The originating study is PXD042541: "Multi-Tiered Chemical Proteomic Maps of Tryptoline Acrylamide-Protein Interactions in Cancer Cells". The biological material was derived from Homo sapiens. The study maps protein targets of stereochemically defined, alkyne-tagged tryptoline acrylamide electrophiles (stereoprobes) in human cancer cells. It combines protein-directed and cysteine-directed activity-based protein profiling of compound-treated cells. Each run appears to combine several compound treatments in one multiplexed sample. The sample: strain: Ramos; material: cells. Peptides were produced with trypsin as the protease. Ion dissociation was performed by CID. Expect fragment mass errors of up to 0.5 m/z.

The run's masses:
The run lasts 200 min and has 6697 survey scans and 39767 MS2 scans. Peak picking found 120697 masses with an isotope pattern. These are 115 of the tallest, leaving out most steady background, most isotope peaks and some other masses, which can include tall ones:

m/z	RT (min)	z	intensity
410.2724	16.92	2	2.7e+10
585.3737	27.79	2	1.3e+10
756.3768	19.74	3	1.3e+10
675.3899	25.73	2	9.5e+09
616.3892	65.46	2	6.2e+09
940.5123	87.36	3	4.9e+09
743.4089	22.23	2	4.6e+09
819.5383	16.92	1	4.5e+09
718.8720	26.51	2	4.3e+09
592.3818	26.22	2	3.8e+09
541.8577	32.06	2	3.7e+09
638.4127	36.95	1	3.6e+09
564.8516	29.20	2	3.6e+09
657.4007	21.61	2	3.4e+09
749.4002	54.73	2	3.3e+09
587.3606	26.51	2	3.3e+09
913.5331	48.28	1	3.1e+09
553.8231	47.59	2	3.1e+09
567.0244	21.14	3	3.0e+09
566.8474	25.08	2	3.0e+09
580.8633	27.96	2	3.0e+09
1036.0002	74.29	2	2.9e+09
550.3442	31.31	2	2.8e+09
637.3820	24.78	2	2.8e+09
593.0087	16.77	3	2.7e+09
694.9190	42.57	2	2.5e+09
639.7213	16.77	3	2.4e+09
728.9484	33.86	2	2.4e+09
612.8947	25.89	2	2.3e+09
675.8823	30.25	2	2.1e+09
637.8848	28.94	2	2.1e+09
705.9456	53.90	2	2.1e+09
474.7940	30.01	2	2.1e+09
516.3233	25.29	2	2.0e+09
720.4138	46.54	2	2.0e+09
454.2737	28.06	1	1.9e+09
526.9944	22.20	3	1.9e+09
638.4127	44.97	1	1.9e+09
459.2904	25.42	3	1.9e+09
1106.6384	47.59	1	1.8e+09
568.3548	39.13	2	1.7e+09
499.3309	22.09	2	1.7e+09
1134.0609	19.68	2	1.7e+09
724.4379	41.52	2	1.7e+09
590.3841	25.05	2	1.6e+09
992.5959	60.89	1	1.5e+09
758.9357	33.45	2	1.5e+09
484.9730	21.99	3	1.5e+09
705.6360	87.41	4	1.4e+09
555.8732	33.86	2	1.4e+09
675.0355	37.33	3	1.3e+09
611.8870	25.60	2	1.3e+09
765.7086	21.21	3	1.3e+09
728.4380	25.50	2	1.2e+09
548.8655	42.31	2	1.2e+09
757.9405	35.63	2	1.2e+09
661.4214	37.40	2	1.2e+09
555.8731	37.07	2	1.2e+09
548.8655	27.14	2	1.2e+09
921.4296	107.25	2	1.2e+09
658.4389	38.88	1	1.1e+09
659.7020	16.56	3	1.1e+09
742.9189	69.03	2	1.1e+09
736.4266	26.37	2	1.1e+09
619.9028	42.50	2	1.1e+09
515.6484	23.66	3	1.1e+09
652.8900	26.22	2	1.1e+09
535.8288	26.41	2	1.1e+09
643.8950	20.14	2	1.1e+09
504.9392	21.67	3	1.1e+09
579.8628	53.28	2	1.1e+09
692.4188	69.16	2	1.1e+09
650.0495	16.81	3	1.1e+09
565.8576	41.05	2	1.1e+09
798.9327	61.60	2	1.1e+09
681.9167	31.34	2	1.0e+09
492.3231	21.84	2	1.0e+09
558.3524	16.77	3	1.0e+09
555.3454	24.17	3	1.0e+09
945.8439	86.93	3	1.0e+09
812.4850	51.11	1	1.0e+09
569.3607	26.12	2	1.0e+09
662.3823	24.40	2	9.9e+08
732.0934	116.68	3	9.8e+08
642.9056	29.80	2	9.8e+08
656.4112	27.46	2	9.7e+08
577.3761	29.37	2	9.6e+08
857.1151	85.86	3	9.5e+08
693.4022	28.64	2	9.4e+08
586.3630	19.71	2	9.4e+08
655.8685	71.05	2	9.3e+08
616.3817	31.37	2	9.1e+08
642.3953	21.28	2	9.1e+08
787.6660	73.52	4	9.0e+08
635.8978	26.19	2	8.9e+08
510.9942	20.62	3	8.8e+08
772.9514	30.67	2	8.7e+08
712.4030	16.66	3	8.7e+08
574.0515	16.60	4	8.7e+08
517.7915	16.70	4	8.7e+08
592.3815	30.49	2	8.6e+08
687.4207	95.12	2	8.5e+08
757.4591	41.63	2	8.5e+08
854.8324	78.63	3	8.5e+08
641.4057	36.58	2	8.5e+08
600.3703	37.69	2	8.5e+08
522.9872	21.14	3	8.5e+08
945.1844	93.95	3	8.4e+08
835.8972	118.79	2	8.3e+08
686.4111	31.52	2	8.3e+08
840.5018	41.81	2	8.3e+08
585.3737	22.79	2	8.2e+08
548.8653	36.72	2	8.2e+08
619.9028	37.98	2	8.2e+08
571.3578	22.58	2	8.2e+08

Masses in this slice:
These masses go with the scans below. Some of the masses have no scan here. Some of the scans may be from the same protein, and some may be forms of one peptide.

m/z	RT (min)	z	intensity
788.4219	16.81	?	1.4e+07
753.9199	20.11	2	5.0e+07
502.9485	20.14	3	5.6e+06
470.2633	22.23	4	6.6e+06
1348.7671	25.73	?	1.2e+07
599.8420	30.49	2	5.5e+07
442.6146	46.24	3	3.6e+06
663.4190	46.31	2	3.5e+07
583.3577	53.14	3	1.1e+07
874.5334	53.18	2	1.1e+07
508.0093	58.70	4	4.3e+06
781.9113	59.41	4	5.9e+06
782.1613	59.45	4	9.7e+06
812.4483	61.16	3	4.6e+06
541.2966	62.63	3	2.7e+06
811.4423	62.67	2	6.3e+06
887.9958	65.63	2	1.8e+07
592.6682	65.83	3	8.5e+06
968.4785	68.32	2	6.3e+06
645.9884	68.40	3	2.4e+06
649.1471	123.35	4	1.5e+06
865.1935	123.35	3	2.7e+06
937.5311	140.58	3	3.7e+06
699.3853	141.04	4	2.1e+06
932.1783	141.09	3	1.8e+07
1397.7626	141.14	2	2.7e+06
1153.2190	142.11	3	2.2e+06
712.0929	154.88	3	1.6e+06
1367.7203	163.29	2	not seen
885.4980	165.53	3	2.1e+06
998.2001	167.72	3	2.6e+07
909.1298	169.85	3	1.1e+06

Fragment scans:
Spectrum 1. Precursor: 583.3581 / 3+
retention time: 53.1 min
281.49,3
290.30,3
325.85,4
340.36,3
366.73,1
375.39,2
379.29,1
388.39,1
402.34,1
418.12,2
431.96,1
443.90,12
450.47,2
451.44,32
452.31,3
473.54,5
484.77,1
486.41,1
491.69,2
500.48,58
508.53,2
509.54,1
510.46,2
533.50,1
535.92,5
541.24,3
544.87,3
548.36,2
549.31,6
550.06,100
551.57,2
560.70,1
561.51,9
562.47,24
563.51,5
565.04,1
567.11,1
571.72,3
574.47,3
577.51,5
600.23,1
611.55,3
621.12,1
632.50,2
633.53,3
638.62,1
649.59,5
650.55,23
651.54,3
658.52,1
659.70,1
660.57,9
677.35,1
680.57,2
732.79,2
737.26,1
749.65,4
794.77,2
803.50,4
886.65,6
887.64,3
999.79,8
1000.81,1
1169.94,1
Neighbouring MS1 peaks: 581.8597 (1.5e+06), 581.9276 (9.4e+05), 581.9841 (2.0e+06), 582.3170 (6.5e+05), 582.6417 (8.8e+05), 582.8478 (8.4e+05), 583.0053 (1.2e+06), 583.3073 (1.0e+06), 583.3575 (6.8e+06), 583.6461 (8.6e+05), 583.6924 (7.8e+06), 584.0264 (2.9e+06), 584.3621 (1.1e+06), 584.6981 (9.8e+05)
Proposed peptides:
#1 [TMTpro]-LNQPELVAQK[TMTpro] 0.99
From: GA-binding protein alpha chain (GABPA, Q06546)
Peak identities: b7²⁺ at 550.06; b6²⁺ at 500.48; y1 at 451.44; y2-NH3 at 562.47; y3 at 650.55; b5²⁺ at 443.90; b3 at 660.57; y2-H2O at 561.51; b6 at 999.79; b5 at 886.65; b9²⁺ at 649.59; y2-NH3 M+1 at 563.51; y7-H2O²⁺ at 535.92; y3²⁺ at 325.85; y4 at 749.65; y3 M+1 at 651.54; y1 M+1 at 452.31; b5 M+1 at 887.64; y2²⁺ at 290.30; y3-NH3 at 633.53; y4²⁺ at 375.39; b6 M+1 at 1000.81

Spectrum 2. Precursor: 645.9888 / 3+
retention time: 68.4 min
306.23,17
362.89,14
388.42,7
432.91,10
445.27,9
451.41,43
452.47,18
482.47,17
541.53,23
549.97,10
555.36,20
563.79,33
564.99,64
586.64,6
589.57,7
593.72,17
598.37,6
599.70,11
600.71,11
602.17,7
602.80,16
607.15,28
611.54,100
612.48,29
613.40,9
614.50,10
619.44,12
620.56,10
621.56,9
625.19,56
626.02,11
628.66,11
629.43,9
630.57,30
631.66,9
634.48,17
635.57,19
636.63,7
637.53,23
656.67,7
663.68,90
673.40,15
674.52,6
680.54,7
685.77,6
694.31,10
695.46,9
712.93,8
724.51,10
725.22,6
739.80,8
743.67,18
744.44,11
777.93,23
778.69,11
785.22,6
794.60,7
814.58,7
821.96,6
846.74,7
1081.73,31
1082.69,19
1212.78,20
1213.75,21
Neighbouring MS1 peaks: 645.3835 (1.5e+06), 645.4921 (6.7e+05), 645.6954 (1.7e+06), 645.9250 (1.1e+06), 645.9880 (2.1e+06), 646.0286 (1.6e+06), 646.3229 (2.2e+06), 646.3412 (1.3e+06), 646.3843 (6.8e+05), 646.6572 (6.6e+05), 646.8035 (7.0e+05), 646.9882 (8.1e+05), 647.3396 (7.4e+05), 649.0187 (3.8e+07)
Proposed peptides:
#1 [TMTpro]-YYYDGDMIC[Carbamidomethyl]K[TMTpro] 0.99
From: GA-binding protein alpha chain (GABPA, Q06546)
Peak identities: y2 at 611.54; b8²⁺ at 663.68; y1 at 451.41; b6 at 1081.73; y2 M+1 at 612.48; b7²⁺ at 607.15; b6²⁺ at 541.53; b7 at 1212.78; b6 M+1 at 1082.69; b9²⁺ at 743.67; y3²⁺ at 362.89; y3 at 724.51; b3 at 794.60

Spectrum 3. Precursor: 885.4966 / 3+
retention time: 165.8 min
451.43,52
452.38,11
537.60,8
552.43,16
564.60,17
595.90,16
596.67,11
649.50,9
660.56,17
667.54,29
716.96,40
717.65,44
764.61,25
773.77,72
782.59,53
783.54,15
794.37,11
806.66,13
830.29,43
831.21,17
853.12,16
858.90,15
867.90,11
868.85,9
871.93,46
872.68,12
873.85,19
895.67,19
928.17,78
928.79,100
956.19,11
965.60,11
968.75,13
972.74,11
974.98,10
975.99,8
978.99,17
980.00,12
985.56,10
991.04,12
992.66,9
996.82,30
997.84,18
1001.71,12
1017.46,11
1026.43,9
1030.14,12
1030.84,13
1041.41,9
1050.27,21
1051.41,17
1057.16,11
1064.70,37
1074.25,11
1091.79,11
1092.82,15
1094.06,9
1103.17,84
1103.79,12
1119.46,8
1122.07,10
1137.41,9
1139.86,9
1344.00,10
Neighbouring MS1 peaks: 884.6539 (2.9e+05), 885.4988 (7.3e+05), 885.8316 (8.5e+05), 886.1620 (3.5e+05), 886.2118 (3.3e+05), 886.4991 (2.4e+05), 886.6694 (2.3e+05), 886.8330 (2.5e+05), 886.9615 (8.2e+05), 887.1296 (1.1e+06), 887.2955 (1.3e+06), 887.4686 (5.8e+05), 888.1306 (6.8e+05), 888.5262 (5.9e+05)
Proposed peptides:
#1 [TMTpro]-LSDNAQSAVEILLTIDDTK[TMTpro] 0.90
From: Serine/threonine-protein kinase greatwall (MASTL, Q96GX5)
Peak identities: b15-H2O²⁺ at 928.17; b12²⁺ at 773.77; y4 at 782.59; y1 at 451.43; b14-H2O²⁺ at 871.93; b13²⁺ at 830.29; b11²⁺ at 716.96; y6 at 996.82; y3 at 667.54; b12-H2O²⁺ or y4-H2O at 764.61; y5 at 895.67; y6 M+1 at 997.84; b10²⁺ at 660.56; b9²⁺ at 595.90; y2 at 552.43; y4 M+1 at 783.54; b8 or y7-H2O at 1091.79; y1 M+1 at 452.38; y3-H2O at 649.50; a7 at 992.66; y18²⁺ at 1119.46

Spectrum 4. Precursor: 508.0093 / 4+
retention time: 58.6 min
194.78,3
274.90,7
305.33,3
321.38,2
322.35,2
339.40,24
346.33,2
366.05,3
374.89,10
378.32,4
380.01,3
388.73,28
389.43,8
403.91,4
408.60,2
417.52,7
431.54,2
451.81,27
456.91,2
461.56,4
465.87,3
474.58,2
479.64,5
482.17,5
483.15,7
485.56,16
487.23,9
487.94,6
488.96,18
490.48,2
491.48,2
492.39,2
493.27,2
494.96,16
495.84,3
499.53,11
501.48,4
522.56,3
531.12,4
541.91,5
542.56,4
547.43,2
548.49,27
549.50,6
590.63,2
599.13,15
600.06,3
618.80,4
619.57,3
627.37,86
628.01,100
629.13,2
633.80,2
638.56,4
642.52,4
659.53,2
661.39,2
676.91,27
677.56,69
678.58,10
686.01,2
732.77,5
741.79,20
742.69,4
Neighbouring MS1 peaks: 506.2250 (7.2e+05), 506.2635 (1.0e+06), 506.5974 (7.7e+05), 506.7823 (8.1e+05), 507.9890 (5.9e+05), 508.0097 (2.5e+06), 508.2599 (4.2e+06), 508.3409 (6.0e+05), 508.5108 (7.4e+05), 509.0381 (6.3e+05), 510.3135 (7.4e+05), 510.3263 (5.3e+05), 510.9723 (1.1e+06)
Proposed peptides:
#1 DK[TMTpro]EVGNLYDMFHTR 0.99
From: Deoxynucleoside triphosphate triphosphohydrolase SAMHD1 (SAMHD1, Q9Y3Z3)
Peak identities: y10²⁺ at 627.37; b3 at 677.56; b4²⁺ at 388.73; y11³⁺ at 451.81; y11²⁺ at 676.91; b2 at 548.49; b3²⁺ at 339.40; y12²⁺ at 741.79; y12³⁺ at 494.96; y7²⁺ at 485.56; y9²⁺ at 599.13; b3 M+1 at 678.58; b2 M+1 at 549.50; y8²⁺ at 541.91; b3-H2O at 659.53

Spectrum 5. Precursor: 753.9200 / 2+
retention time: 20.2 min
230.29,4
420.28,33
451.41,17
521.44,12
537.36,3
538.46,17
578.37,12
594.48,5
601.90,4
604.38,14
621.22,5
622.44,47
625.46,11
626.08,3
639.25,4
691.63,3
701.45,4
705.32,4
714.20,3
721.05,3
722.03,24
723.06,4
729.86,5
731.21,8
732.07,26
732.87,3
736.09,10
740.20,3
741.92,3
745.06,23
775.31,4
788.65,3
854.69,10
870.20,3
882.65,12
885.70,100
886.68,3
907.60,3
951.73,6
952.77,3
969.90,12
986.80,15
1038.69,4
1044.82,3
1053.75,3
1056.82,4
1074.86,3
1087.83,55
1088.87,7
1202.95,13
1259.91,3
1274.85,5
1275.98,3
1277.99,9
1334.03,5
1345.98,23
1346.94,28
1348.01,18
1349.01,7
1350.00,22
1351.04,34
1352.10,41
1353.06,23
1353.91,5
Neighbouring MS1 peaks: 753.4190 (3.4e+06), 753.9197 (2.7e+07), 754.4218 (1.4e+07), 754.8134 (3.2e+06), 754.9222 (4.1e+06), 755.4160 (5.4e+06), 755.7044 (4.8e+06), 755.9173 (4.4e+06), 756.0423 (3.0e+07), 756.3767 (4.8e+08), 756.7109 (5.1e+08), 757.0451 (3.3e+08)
Proposed peptides:
#1 [TMTpro]-DTTPYSSK[TMTpro] 0.99
From: Serine/threonine-protein kinase greatwall (MASTL, Q96GX5)
Peak identities: y5 at 885.70; y7 at 1087.83; b3 at 622.44; b1 at 420.28; prec-H2O²⁺ at 745.06; y2 at 538.46; y1 at 451.41; y6 at 986.80; b3-H2O at 604.38; b5 at 882.65; b2 at 521.44; y3 at 625.46; a5 at 854.69; y7 M+1 at 1088.87; b6-H2O at 951.73; a3 at 594.48; b7 at 1056.82; b4-H2O at 701.45; b7-H2O at 1038.69; y5 M+1 at 886.68; y4 at 788.65; b6-H2O M+1 at 952.77; a4 at 691.63

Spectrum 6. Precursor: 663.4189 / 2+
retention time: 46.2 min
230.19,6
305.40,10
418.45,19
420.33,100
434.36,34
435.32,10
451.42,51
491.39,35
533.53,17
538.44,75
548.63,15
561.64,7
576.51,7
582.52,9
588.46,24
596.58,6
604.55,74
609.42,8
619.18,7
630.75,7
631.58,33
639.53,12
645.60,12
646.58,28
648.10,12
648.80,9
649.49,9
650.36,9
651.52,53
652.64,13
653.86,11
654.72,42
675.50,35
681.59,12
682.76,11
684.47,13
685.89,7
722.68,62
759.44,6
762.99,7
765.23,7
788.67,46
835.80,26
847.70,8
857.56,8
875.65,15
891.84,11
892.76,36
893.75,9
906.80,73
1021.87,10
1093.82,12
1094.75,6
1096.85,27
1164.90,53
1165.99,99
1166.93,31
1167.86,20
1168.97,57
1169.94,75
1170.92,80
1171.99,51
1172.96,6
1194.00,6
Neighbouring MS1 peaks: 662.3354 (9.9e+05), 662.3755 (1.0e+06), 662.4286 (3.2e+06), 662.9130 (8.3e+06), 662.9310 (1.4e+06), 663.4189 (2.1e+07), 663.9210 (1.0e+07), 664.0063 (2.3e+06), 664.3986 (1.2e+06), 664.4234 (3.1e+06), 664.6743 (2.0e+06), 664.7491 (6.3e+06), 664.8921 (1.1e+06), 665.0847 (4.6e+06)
Proposed peptides:
#1 [TMTpro]-DALALSK[TMTpro] 0.99
From: Serine/threonine-protein kinase greatwall (MASTL, Q96GX5)
Peak identities: b1 at 420.33; y2 at 538.44; b3 at 604.55; y6 at 906.80; y4 at 722.68; y3 at 651.52; y1 at 451.42; b5 at 788.67; prec-H2O²⁺ at 654.72; b4 at 675.50; b2 at 491.39; y5 at 835.80; y5²⁺ at 418.45; b6 at 875.65; y3 M+1 at 652.64; a6 at 847.70; b6-H2O at 857.56; a3 at 576.51

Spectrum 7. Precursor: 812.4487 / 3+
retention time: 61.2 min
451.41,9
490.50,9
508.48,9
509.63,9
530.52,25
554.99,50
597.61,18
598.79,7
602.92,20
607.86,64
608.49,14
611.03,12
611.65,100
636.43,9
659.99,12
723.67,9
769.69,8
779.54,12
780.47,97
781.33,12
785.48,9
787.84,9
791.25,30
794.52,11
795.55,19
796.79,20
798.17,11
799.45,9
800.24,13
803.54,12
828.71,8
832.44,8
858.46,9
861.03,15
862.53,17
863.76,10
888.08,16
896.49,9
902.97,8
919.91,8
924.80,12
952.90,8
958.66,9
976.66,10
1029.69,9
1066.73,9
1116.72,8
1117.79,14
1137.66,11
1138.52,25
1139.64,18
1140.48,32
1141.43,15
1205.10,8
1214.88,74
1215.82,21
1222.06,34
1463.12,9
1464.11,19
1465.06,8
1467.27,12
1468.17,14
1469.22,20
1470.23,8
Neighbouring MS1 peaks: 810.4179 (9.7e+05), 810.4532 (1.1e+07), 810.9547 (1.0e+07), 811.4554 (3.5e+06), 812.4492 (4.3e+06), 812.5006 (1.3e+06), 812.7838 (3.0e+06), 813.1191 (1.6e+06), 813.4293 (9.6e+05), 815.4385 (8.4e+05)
Proposed peptides:
#1 [TMTpro]-K[TMTpro]LEEIPPASPEMAQMR 0.90
From: E1A-binding protein p400 (EP400, Q96L91) (or a close relative)
Peak identities: b5²⁺ at 611.65; y11 at 1214.88; y11²⁺ at 607.86; b4²⁺ at 554.99; b5 at 1222.06; y11 M+1 at 1215.82; y7 at 862.53; y10 at 1117.79; y5 at 636.43; b9²⁺ at 787.84; b3²⁺ at 490.50

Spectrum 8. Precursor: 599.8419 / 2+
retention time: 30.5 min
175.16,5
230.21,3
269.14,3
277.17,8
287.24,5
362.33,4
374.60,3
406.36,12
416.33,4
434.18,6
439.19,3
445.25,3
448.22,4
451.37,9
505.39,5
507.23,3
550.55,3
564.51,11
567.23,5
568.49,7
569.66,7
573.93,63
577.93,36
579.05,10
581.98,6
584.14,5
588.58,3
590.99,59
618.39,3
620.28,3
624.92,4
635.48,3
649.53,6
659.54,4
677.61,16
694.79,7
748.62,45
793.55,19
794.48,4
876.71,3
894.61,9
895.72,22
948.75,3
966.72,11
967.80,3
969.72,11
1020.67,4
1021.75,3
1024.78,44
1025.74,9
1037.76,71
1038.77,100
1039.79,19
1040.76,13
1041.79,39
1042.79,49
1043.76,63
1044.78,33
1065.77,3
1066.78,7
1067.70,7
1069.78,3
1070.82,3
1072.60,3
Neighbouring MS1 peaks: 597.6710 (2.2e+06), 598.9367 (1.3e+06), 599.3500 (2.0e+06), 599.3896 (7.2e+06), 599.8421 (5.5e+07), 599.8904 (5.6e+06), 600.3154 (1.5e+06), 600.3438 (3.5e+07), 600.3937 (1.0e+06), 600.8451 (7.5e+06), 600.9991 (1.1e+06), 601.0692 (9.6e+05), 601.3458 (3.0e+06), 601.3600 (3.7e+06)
Proposed peptides:
#1 [TMTpro]-TGTLAFER 0.99
From: Arachidonate 5-lipoxygenase-activating protein (ALOX5AP, P20292)
Peak identities: prec-H2O²⁺ at 590.99; b5 at 748.62; b7 at 1024.78; b6 at 895.72; y7 at 793.55; b4 at 677.61; b1 at 406.36; b3 at 564.51; b7 M+1 at 1025.74; y3 at 451.37; a4 at 649.53; y4-NH3 at 505.39; y1 at 175.16; y2-NH3 at 287.24; b4-H2O at 659.54; y7 M+1 at 794.48; y5 at 635.48; y5-NH3 at 618.39

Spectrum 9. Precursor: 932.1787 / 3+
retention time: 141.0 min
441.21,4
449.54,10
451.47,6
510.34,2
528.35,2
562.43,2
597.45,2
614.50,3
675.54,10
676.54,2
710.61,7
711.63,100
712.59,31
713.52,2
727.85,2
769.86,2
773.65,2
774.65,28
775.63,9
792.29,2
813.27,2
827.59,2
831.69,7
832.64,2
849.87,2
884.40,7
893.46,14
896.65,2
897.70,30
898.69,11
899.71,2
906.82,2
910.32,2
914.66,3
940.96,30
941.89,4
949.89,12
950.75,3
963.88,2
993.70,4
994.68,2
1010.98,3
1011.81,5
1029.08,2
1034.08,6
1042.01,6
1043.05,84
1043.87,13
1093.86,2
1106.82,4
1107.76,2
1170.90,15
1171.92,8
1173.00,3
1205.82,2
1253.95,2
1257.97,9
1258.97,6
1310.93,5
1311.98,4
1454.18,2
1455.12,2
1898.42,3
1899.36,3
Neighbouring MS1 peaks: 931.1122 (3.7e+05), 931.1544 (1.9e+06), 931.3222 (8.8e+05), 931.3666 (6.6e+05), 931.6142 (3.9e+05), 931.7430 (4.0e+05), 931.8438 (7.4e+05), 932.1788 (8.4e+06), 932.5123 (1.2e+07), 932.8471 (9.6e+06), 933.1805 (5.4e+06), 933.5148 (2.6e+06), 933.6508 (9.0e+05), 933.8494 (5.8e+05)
Proposed peptides:
#1 [TMTpro]-EQIVGPLESPVEDSLWPYK[TMTpro] 0.99
From: Deoxynucleoside triphosphate triphosphohydrolase SAMHD1 (SAMHD1, Q9Y3Z3)
Peak identities: y3 at 711.63; y3 M+1 at 712.59; y4 at 897.70; b15-H2O²⁺ at 940.96; b4 at 774.65; b8 at 1170.90; b14²⁺ at 893.46; b15²⁺ at 949.89; y4 M+1 at 898.69; b3 at 675.54; y4²⁺ at 449.54; b9 at 1257.97; b4 M+1 at 775.63; b8 M+1 at 1171.92; b5 at 831.69; b9 M+1 at 1258.97; y1 at 451.47; y5-NH3 at 993.70; y2 at 614.50; b3 M+1 at 676.54; b13²⁺ at 849.87; y2-NH3 at 597.45; b5 M+1 at 832.64; y5-NH3 M+1 at 994.68

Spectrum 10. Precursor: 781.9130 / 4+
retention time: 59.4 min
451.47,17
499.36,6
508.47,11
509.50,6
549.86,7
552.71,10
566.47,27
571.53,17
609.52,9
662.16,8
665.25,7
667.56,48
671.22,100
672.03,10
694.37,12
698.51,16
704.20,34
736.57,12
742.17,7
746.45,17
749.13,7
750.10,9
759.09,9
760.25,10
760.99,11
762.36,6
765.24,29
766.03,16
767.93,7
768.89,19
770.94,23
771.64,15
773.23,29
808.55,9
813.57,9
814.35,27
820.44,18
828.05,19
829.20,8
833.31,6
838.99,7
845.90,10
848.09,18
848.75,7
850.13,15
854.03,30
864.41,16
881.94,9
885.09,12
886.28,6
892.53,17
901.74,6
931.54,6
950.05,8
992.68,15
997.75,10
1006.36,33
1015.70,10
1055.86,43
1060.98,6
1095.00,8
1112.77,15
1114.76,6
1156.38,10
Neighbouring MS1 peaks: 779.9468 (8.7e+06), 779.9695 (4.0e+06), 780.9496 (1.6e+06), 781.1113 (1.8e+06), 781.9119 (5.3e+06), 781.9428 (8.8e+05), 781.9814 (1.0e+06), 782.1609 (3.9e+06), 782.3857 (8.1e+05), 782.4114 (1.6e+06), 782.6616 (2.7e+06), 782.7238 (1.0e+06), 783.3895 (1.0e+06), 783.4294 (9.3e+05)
Proposed peptides:
#1 [TMTpro]-SQQNDC[Carbamidomethyl]ANK[TMTpro]ENIVNSFTDK[TMTpro] 0.99
From: Serine/threonine-protein kinase greatwall (MASTL, Q96GX5)
Peak identities: y9²⁺ at 671.22; y3 at 667.56; b13²⁺ at 1055.86; b12²⁺ at 1006.36; y2 at 566.47; b9²⁺ at 828.05; y1 at 451.47; b10²⁺ at 892.53; b14²⁺ at 1112.77; y6²⁺ at 508.47; y6 at 1015.70; b15²⁺ at 1156.38; b4 at 762.36; y5 at 901.74; y7 at 1114.76

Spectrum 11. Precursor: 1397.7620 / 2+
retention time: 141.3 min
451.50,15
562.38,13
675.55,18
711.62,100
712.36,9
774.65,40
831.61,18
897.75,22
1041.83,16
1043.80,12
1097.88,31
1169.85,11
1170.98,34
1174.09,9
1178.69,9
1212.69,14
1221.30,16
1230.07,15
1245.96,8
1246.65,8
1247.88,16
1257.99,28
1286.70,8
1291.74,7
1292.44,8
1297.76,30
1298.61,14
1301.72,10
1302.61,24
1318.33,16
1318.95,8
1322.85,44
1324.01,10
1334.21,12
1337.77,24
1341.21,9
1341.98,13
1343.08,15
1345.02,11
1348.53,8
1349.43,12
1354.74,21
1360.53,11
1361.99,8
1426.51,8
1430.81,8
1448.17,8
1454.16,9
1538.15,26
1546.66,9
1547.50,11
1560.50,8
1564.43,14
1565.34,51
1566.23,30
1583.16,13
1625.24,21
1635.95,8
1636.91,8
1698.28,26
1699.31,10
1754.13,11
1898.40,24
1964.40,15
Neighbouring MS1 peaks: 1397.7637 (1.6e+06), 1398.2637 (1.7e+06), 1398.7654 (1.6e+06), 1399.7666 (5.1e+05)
The same neutral mass as scan 9, at another charge and at about the same time. The peaks in common include that scan's b3, b4, b5, b8, b9, y1, y3 and y4.
Proposed peptides:
#1 [TMTpro]-EQIVGPLESPVEDSLWPYK[TMTpro] 0.99
From: Deoxynucleoside triphosphate triphosphohydrolase SAMHD1 (SAMHD1, Q9Y3Z3)
Peak identities: y3 at 711.62; b4 at 774.65; b8 at 1170.98; y6 at 1097.88; b9 at 1257.99; y10 at 1538.15; b13 at 1698.28; b15 at 1898.40; y4 at 897.75; y11 at 1625.24; b10 at 1354.74; b5 at 831.61; b3 at 675.55; b7 at 1041.83; y1 at 451.50; y14 at 1964.40; y7 at 1212.69; y8 at 1341.98; b12 at 1583.16; b2 at 562.38; y12 at 1754.13; b13 M+1 at 1699.31; b11 at 1454.16

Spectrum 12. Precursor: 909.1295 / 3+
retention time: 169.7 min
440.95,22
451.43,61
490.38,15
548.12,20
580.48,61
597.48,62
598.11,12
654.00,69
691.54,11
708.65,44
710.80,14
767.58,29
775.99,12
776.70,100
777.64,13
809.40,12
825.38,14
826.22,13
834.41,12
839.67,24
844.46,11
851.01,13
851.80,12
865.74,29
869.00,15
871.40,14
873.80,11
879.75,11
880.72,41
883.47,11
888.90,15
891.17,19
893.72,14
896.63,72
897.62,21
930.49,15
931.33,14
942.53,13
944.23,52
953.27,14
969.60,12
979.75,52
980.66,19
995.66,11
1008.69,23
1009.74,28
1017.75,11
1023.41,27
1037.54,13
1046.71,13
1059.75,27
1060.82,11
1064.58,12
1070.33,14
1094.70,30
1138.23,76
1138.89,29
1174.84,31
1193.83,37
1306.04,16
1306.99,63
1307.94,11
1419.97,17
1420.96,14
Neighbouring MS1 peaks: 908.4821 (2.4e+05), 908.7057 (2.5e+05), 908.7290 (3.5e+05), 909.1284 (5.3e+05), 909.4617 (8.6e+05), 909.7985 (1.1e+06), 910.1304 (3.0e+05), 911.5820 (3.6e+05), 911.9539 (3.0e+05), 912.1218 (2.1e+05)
Proposed peptides:
#1 [TMTpro]-AEDFIVDVINMDYGMQEK[TMTpro] 0.99
From: Deoxynucleoside triphosphate triphosphohydrolase SAMHD1 (SAMHD1, Q9Y3Z3)
Peak identities: b11²⁺ at 776.70; b17²⁺ at 1138.23; y5 at 896.63; b9²⁺ at 654.00; b9 at 1306.99; b8²⁺ at 597.48; y1 at 451.43; y2 at 580.48; b14²⁺ at 944.23; b6 at 979.75; y3 at 708.65; b5 at 880.72; b8 at 1193.83; y7 at 1174.84; b7 at 1094.70; b4 at 767.58; b15²⁺ at 1009.74; y6 at 1059.75; y4 at 839.67; y5 M+1 at 897.62; b6 M+1 at 980.66; y9 at 1419.97; y9²⁺ at 710.80; b12²⁺ at 834.41; b9 M+1 at 1307.94; y6 M+1 at 1060.82; y3-NH3 at 691.54

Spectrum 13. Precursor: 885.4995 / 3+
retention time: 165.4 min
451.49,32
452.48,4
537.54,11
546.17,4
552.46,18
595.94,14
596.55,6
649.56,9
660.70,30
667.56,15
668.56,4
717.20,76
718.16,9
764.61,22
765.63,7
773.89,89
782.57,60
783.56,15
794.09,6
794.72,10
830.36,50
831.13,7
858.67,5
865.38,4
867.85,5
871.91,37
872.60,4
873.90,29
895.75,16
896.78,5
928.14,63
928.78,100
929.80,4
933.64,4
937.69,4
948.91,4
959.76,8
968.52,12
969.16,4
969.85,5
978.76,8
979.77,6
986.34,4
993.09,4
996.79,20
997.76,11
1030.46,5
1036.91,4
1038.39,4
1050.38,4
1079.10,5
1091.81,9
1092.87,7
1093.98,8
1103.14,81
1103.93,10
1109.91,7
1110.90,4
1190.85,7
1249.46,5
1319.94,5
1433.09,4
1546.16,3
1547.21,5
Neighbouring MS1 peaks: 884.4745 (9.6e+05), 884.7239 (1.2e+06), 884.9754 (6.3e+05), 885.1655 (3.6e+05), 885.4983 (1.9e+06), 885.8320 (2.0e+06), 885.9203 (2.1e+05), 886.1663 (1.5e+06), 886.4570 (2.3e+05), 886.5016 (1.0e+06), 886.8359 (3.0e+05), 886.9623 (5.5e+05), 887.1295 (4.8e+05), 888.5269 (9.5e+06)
Same precursor as scan 3 and at about the same time. The peaks in common include that scan's b12²⁺, b13²⁺, y1, y2, y3, y4, y5 and y6.
Proposed peptides:
#1 [TMTpro]-LSDNAQSAVEILLTIDDTK[TMTpro] 0.99
From: Serine/threonine-protein kinase greatwall (MASTL, Q96GX5)
Peak identities: b12²⁺ at 773.89; b11²⁺ at 717.20; b15-H2O²⁺ at 928.14; y4 at 782.57; b13²⁺ at 830.36; b14-H2O²⁺ at 871.91; y1 at 451.49; b10²⁺ at 660.70; y4-H2O or b12-H2O²⁺ at 764.61; y6 at 996.79; y2 at 552.46; y5 at 895.75; y4 M+1 at 783.56; y3 at 667.56; b9²⁺ at 595.94; y6 M+1 at 997.76; b8 or y7-H2O at 1091.81; y3-H2O at 649.56; b18-H2O²⁺ at 1093.98; y6-H2O at 978.76; b9 at 1190.85; y7 at 1109.91; y5 M+1 at 896.78; b10 at 1319.94; b6 at 933.64; b11 at 1433.09; y1 M+1 at 452.48; y7 M+1 at 1110.90

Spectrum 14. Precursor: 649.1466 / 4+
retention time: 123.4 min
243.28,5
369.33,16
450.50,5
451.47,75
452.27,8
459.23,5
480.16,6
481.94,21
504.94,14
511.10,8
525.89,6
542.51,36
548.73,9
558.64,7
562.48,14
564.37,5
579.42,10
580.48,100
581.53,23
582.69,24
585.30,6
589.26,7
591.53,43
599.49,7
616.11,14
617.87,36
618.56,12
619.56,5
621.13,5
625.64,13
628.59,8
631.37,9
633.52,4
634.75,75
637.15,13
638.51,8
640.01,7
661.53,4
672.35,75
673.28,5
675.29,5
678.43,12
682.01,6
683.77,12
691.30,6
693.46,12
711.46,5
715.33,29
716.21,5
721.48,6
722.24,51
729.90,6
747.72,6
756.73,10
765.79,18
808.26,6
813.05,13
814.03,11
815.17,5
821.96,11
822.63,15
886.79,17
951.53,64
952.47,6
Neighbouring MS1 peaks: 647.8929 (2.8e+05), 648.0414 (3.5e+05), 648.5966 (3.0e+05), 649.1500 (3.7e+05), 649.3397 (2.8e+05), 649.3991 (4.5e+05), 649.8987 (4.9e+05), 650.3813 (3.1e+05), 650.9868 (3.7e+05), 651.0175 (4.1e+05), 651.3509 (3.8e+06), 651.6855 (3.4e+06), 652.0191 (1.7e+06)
Proposed peptides:
#1 [TMTpro]-K[TMTpro]PPGELLVSLEELEK[TMTpro] 0.99
From: Intermembrane lipid transfer protein VPS13A (VPS13A, Q96RL7)
Peak identities: y2 at 580.48; b7²⁺ at 672.35; y1 at 451.47; y5 at 951.53; b8²⁺ at 722.24; y2 M+1 at 581.53; b9²⁺ at 765.79; b11²⁺ at 886.79; b1²⁺ at 369.33; y4 at 822.63; y2-H2O at 562.48; b6²⁺ at 616.11; y3 at 693.46; b10²⁺ at 821.96; b9-H2O²⁺ at 756.73; y1 M+1 at 452.27; y5 M+1 at 952.47

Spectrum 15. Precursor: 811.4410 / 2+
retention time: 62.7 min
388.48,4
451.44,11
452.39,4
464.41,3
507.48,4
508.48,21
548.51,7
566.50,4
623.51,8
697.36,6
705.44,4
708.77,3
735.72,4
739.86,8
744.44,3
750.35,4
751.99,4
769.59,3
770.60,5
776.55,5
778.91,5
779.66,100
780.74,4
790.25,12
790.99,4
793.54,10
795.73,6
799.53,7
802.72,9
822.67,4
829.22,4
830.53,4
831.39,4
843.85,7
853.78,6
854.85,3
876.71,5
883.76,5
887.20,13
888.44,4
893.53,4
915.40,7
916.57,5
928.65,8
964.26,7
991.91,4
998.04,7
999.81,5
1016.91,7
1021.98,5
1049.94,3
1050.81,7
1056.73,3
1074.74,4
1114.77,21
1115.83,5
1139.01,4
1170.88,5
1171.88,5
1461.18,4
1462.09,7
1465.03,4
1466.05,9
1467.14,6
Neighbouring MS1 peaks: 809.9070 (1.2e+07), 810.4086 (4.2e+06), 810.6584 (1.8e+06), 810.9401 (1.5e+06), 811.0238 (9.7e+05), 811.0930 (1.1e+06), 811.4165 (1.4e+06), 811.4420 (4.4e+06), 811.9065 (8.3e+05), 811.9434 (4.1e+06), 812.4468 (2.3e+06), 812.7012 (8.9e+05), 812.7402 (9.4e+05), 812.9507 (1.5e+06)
Proposed peptides:
#1 [TMTpro]-SDFDFSAPK[TMTpro] 0.90
From: Intermembrane lipid transfer protein VPS13A (VPS13A, Q96RL7)
Peak identities: y1 at 451.44; prec-H2O²⁺ at 802.72; y2 at 548.51; b7 at 1074.74; y1 M+1 at 452.39; b2 at 507.48; b4 at 769.59; b7-H2O at 1056.73

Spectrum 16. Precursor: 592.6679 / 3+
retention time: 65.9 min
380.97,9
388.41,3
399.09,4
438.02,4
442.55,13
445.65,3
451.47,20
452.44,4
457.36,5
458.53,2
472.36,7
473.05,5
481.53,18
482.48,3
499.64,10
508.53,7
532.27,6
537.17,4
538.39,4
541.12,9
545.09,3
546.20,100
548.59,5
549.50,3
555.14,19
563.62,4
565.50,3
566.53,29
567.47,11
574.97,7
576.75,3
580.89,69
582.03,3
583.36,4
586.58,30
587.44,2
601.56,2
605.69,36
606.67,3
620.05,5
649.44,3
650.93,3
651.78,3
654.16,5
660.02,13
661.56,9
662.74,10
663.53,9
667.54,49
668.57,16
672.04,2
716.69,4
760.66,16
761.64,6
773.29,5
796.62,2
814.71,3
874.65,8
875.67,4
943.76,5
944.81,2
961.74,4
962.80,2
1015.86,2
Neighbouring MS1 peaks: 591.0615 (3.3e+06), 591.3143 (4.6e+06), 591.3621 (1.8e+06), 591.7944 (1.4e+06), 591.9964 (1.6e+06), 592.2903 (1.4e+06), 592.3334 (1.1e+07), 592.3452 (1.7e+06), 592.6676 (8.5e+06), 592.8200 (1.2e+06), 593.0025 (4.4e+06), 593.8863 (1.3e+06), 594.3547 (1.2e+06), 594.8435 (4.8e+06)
Proposed peptides:
#1 [TMTpro]-ENIVNSFTDK[TMTpro] at M+1 0.99
From: Serine/threonine-protein kinase greatwall (MASTL, Q96GX5)
Peak identities: b7-H2O²⁺ at 546.20; y3 at 667.54; b8²⁺ at 605.69; prec-H2O³⁺ at 586.58; y2 at 566.53; y1 at 451.47; b7²⁺ at 555.14; b6²⁺ at 481.53; b4 at 760.66; y3 M+1 at 668.57; y5-H2O²⁺ at 442.55; y2 M+1 at 567.47; y9-H2O²⁺ or b9²⁺ at 662.74; y6-H2O²⁺ at 499.64; b3 at 661.56; b4²⁺ at 380.97; b5 at 874.65; y6²⁺ at 508.53; b4 M+1 at 761.64; b5 M+1 at 875.67; y1 M+1 at 452.44; b6 at 961.74; y4 at 814.71; y4-H2O at 796.62; b6 M+1 at 962.80

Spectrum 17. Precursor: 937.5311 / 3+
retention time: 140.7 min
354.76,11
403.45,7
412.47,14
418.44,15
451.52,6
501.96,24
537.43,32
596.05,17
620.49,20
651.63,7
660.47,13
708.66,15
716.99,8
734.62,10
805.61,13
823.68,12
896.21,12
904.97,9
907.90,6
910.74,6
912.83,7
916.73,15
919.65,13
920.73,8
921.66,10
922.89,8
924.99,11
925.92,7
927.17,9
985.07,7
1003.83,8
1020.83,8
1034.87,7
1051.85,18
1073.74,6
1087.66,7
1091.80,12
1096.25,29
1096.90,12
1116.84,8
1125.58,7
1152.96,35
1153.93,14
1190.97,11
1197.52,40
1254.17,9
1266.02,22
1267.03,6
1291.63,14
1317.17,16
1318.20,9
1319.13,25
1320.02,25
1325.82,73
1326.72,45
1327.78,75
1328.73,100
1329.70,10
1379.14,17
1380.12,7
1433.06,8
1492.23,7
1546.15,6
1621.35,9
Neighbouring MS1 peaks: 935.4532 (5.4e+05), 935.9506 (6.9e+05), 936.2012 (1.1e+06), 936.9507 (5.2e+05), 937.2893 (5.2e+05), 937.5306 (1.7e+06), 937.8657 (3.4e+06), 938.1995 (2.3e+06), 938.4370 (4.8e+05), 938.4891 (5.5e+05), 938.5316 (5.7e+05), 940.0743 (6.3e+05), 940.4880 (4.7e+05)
Relative to scan 13, the neutral mass is about 156.09 Da heavier. Recurring here: that scan's b9, b9²⁺, b10, b10²⁺, b11 and b11²⁺. Shifted by that mass: that scan's y2 to 708.66 (y3 here), y3 to 823.68 (y4 here), y5 to 1051.85 (y6 here), y6 to 1152.96 (y7 here), y7 to 1266.02 (y8 here).
Proposed peptides:
#1 [TMTpro]-LSDNAQSAVEILLTIDDTK[TMTpro]R 0.99
From: Serine/threonine-protein kinase greatwall (MASTL, Q96GX5)
Peak identities: y19²⁺ at 1197.52; y7 at 1152.96; y17²⁺ at 1096.25; b10 at 1320.02; b19²⁺ at 1319.13; y8 at 1266.02; b3 at 620.49; y6 at 1051.85; b9²⁺ at 596.05; y9 at 1379.14; b1 at 418.44; b6-NH3 at 916.73; y3 at 708.66; y4²⁺ at 412.47; b5 at 805.61; b10²⁺ at 660.47; y4 at 823.68; b8 at 1091.80; y13²⁺ at 896.21; b9 at 1190.97; y5-NH3 at 921.66; b4 at 734.62; y11 at 1621.35; y15²⁺ at 1003.83; b11²⁺ at 716.99; b11 at 1433.06; b7 at 1020.83; y9 M+1 at 1380.12; y10 at 1492.23; y6-NH3 at 1034.87; b10-H2O²⁺ at 651.63; y8 M+1 at 1267.03; b8-H2O at 1073.74; b12 at 1546.15

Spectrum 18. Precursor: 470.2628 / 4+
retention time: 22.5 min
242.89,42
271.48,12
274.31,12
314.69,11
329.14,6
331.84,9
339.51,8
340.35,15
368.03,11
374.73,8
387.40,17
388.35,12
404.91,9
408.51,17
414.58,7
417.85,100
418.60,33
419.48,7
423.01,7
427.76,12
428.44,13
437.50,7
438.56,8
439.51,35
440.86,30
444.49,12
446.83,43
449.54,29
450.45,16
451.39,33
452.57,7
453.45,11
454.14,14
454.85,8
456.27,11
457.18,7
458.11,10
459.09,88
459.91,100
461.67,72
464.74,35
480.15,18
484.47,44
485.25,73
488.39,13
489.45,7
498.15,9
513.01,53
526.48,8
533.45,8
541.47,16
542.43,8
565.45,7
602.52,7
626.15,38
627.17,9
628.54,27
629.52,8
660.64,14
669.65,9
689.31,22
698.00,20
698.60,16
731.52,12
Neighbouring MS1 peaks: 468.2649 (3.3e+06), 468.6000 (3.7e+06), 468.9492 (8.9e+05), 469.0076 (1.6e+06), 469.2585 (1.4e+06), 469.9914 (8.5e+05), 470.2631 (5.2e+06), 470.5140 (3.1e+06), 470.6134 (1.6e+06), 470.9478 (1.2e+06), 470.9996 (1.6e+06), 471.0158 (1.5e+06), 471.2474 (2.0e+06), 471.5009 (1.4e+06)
Proposed peptides:
#1 [TMTpro]-ALNHHFPESGPIVR 0.95
From: TERF1-interacting nuclear factor 2 (TINF2, Q9BSI4)
Peak identities: b8³⁺ at 417.85; b6²⁺ at 513.01; y4 at 484.47; b9³⁺ at 446.83; y4²⁺ at 242.89; b8²⁺ at 626.15; b5²⁺ at 439.51; y6 at 628.54; b10²⁺ at 698.00; y3 at 387.40; y5 at 541.47; y8²⁺ at 427.76; y2 at 274.31; y5²⁺ at 271.48; b9²⁺ at 669.65; y6 M+1 at 629.52

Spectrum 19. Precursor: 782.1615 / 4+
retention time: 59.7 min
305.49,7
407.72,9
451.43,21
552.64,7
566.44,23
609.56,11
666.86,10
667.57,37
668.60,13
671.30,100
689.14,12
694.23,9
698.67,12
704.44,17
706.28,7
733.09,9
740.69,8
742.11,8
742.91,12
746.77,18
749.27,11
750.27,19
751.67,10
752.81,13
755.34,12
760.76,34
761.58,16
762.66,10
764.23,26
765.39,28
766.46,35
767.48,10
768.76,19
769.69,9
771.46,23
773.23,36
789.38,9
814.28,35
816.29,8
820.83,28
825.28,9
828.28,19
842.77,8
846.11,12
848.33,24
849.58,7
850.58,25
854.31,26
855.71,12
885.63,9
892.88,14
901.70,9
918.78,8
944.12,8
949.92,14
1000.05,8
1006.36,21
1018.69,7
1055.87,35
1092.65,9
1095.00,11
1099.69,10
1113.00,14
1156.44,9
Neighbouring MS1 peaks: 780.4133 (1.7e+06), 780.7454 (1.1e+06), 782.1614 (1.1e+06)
Proposed peptides:
#1 [TMTpro]-SQQNDC[Carbamidomethyl]ANK[TMTpro]ENIVNSFTDK[TMTpro] at M+1 0.50
#2 [TMTpro]-SQQNDC[Carbamidomethyl]AN[Deamidated]K[TMTpro]ENIVNSFTDK[TMTpro] 0.20
#3 [TMTpro]-SQQN[Deamidated]DC[Carbamidomethyl]ANK[TMTpro]ENIVNSFTDK[TMTpro] 0.15
A deamidated peptide is hard to tell from a heavier isotope of the unmodified one.
From: Serine/threonine-protein kinase greatwall (MASTL, Q96GX5)
Peak identities, assuming the first: y9²⁺ at 671.30; y3 at 667.57; b13²⁺ at 1055.87; y4 at 814.28; y2 at 566.44; y1 at 451.43; b12²⁺ at 1006.36; b9²⁺ at 828.28; b11²⁺ at 949.92; b10²⁺ at 892.88; b14²⁺ at 1113.00; y3 M+1 at 668.60; b15²⁺ at 1156.44; y5 at 901.70; a5 at 849.58

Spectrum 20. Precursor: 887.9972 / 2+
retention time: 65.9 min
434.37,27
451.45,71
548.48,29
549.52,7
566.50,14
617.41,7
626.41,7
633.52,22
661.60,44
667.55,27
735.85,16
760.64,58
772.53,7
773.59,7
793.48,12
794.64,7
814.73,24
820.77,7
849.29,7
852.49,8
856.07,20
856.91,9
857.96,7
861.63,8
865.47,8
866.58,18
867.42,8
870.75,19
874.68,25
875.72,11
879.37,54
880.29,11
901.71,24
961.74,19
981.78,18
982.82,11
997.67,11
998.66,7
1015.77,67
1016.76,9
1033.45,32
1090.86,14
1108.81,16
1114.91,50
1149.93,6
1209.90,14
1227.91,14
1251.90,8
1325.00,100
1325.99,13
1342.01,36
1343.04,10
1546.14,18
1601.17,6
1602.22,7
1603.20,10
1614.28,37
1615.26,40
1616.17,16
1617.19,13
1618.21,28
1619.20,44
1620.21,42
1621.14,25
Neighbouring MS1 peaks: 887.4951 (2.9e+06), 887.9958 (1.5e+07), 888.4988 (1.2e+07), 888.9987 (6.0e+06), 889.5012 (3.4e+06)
Against scan 10, this peptide measures about 1349.64 Da lighter. The peaks in common include that scan's y2, y3, y5, y6 and y7.
Proposed peptides:
#1 [TMTpro]-ENIVNSFTDK[TMTpro] 0.99
From: Serine/threonine-protein kinase greatwall (MASTL, Q96GX5)
Peak identities: b9 at 1325.00; y1 or y5²⁺ at 451.45; y6 at 1015.77; b4 at 760.64; prec-H2O²⁺ at 879.37; y7 at 1114.91; b3 at 661.60; y9 at 1342.01; b2 at 548.48; b1 at 434.37; y3 at 667.55; b5 at 874.68; y5 at 901.71; y4 at 814.73; a3 at 633.52; b6 at 961.74; b7 at 1108.81; b8 or y8-H2O at 1209.90; y8 at 1227.91; b7-H2O at 1090.86; y2 at 566.50; b9 M+1 at 1325.99; y6-H2O at 997.67; b5 M+1 at 875.72; y9 M+1 at 1343.04; y6 M+1 at 1016.76

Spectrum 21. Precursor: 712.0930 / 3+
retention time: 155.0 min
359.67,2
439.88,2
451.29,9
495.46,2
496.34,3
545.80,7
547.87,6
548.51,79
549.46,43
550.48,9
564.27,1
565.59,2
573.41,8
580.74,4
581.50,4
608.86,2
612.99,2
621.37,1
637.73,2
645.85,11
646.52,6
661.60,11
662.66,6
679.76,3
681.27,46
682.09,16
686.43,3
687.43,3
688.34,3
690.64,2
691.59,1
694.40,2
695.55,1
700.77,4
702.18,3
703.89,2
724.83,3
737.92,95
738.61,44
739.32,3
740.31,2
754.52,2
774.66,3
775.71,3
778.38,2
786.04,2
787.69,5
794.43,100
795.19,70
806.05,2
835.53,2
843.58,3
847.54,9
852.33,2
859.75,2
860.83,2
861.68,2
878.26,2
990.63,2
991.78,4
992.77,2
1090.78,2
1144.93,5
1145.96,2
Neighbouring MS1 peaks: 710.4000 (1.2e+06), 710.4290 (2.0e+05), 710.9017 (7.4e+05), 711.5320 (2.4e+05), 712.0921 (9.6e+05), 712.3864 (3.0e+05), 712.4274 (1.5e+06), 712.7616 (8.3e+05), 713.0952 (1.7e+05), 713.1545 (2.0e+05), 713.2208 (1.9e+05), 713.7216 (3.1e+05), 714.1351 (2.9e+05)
Proposed peptides:
#1 [TMTpro]-DIADVTAVAEAILPK[TMTpro] 0.90
From: E1A-binding protein p400 (EP400, Q96L91)
Peak identities: b13²⁺ at 794.43; y2 at 548.51; b11²⁺ at 681.27; y3 at 661.60; b10²⁺ at 645.85; y1 at 451.29; y3 M+1 at 662.66; y8 at 1144.93; y4 at 774.66; y8 M+1 at 1145.96; b7 at 990.63

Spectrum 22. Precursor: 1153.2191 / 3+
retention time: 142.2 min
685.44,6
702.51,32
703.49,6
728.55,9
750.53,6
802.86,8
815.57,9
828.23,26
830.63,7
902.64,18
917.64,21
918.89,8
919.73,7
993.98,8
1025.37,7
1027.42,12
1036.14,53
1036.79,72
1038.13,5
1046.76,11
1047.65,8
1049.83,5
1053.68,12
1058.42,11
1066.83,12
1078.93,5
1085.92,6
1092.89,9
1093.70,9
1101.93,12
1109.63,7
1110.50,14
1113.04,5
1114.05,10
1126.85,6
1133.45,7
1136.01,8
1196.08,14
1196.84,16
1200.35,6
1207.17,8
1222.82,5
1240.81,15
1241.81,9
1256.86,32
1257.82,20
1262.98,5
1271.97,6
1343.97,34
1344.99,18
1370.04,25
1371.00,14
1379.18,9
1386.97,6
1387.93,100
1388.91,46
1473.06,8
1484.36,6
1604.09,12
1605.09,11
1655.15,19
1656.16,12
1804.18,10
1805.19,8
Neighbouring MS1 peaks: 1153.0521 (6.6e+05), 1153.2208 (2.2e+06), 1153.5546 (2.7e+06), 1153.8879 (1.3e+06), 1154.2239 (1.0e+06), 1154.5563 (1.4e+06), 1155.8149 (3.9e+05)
Proposed peptides:
#1 [TMTpro]-NISMNSDSSFPGISIMESPLESQPLDSDR 0.99
From: Serine/threonine-protein kinase greatwall (MASTL, Q96GX5)
Peak identities: b10 at 1387.93; y19²⁺ at 1036.14; b10 M+1 at 1388.91; y12 at 1343.97; y6 at 702.51; y11 at 1256.86; b13²⁺ at 828.23; b23-H2O²⁺ or b10-H2O at 1370.04; y8 at 917.64; y11 M+1 at 1257.82; b13 at 1655.15; y12 M+1 at 1344.99; y16²⁺ at 902.64; y22²⁺ at 1196.84; b9 at 1240.81; b18²⁺ at 1101.93; b13 M+1 at 1656.16; y14 at 1604.09; b7 at 1066.83; y19-H2O²⁺ at 1027.42; b17²⁺ at 1058.42; y14 M+1 at 1605.09; y9 at 1046.76; y16 at 1804.18; b9 M+1 at 1241.81; b18-H2O²⁺ at 1092.89; y13 at 1473.06; y9 M+1 at 1047.65; y14²⁺ at 802.86; b16²⁺ at 993.98; y16 M+1 at 1805.19; y7 at 830.63; y6 M+1 at 703.49; b4 at 750.53; b9-H2O at 1222.82

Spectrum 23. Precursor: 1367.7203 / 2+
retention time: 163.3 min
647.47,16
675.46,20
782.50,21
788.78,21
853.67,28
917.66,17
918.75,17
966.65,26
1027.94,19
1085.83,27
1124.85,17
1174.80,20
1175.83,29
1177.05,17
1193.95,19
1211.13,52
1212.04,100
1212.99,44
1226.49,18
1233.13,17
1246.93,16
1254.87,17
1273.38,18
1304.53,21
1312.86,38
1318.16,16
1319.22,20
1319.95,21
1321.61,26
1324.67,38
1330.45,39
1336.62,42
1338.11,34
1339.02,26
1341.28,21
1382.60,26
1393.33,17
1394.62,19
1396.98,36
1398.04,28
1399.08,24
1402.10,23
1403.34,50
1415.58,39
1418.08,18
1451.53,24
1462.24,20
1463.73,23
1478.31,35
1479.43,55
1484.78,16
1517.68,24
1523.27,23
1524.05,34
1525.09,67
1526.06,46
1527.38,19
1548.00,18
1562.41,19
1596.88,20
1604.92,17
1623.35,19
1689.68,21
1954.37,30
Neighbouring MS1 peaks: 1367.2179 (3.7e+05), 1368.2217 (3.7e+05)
Proposed peptides:
#1 [TMTpro]-LQELEQEYGEPFLAAMEK[TMTpro] at M+1 0.99
From: TERF1-interacting nuclear factor 2 (TINF2, Q9BSI4)
Peak identities: y8 at 1211.13; y10 at 1396.98; b8 at 1338.11; b10 at 1524.05; y5 at 853.67; y10 M+1 at 1398.04; b8 M+1 at 1339.02; y6 at 966.65; b8-H2O at 1319.95; y4 at 782.50; b4 at 788.78; b3 at 675.46; b7 at 1174.80; y8-NH3 at 1193.95; b6-H2O at 1027.94; b5 at 917.66; a3 at 647.47

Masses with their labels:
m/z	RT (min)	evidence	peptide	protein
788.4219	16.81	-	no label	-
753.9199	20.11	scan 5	[TMTpro]-DTTPYSSK[TMTpro]	MASTL
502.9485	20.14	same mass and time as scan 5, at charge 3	[TMTpro]-DTTPYSSK[TMTpro]	MASTL
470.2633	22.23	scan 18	[TMTpro]-ALNHHFPESGPIVR	TINF2
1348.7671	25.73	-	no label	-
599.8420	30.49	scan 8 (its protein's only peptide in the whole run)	[TMTpro]-TGTLAFER	ALOX5AP (rests on one peptide)
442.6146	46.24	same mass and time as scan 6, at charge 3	[TMTpro]-DALALSK[TMTpro]	MASTL
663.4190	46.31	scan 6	[TMTpro]-DALALSK[TMTpro]	MASTL
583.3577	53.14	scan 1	[TMTpro]-LNQPELVAQK[TMTpro]	GABPA
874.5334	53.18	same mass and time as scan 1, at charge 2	[TMTpro]-LNQPELVAQK[TMTpro]	GABPA
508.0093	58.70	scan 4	DK[TMTpro]EVGNLYDMFHTR	SAMHD1
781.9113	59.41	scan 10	[TMTpro]-SQQNDC[Carbamidomethyl]ANK[TMTpro]ENIVNSFTDK[TMTpro]	MASTL
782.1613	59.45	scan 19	[TMTpro]-SQQNDC[Carbamidomethyl]ANK[TMTpro]ENIVNSFTDK[TMTpro] at M+1 (uncertain)	MASTL
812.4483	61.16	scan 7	[TMTpro]-K[TMTpro]LEEIPPASPEMAQMR	EP400 (or a close relative)
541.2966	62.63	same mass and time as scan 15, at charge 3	[TMTpro]-SDFDFSAPK[TMTpro]	VPS13A
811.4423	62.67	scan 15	[TMTpro]-SDFDFSAPK[TMTpro]	VPS13A
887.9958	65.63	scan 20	[TMTpro]-ENIVNSFTDK[TMTpro]	MASTL
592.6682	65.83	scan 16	[TMTpro]-ENIVNSFTDK[TMTpro] at M+1	MASTL
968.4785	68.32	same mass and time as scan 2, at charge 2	[TMTpro]-YYYDGDMIC[Carbamidomethyl]K[TMTpro]	GABPA
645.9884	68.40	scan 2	[TMTpro]-YYYDGDMIC[Carbamidomethyl]K[TMTpro]	GABPA
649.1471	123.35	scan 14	[TMTpro]-K[TMTpro]PPGELLVSLEELEK[TMTpro]	VPS13A
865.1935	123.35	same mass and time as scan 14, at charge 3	[TMTpro]-K[TMTpro]PPGELLVSLEELEK[TMTpro]	VPS13A
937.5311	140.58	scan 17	[TMTpro]-LSDNAQSAVEILLTIDDTK[TMTpro]R	MASTL
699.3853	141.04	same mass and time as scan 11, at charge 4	[TMTpro]-EQIVGPLESPVEDSLWPYK[TMTpro]	SAMHD1
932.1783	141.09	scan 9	[TMTpro]-EQIVGPLESPVEDSLWPYK[TMTpro]	SAMHD1
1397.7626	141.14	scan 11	[TMTpro]-EQIVGPLESPVEDSLWPYK[TMTpro]	SAMHD1
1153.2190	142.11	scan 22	[TMTpro]-NISMNSDSSFPGISIMESPLESQPLDSDR	MASTL
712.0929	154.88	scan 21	[TMTpro]-DIADVTAVAEAILPK[TMTpro]	EP400
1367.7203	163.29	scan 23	[TMTpro]-LQELEQEYGEPFLAAMEK[TMTpro] at M+1	TINF2
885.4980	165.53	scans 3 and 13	[TMTpro]-LSDNAQSAVEILLTIDDTK[TMTpro]	MASTL
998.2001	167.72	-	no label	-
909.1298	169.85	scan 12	[TMTpro]-AEDFIVDVINMDYGMQEK[TMTpro]	SAMHD1

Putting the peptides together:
- Scans 1 and 2: 2 peptides of GA-binding protein alpha chain (GABPA, Q06546). These scans cover residues 350-359 and 380-389 of its 454 residues.
- Scans 3, 5, 6, 10, 13, 16, 17, 19, 20 and 22: 7 peptides of Serine/threonine-protein kinase greatwall (MASTL, Q96GX5). These scans cover residues 83-89, 259-266, 498-516, 564-592 and 804-823 of its 879 residues.
- Scans 4, 9, 11 and 12: 3 peptides of Deoxynucleoside triphosphate triphosphohydrolase SAMHD1 (SAMHD1, Q9Y3Z3). These scans cover residues 270-288, 353-366 and 495-512 of its 626 residues.
- Scans 7 and 21: 2 peptides of E1A-binding protein p400 (EP400, Q96L91). These scans cover residues 350-365 and 1056-1070 of its 3159 residues. 1 of the peptides could also come from a close relative.
- Scans 14 and 15: 2 peptides of Intermembrane lipid transfer protein VPS13A (VPS13A, Q96RL7). These scans cover residues 268-276 and 377-391 of its 3174 residues.
- Scans 18 and 23: 2 peptides of TERF1-interacting nuclear factor 2 (TINF2, Q9BSI4). These scans cover residues 82-95 and 132-149 of its 451 residues.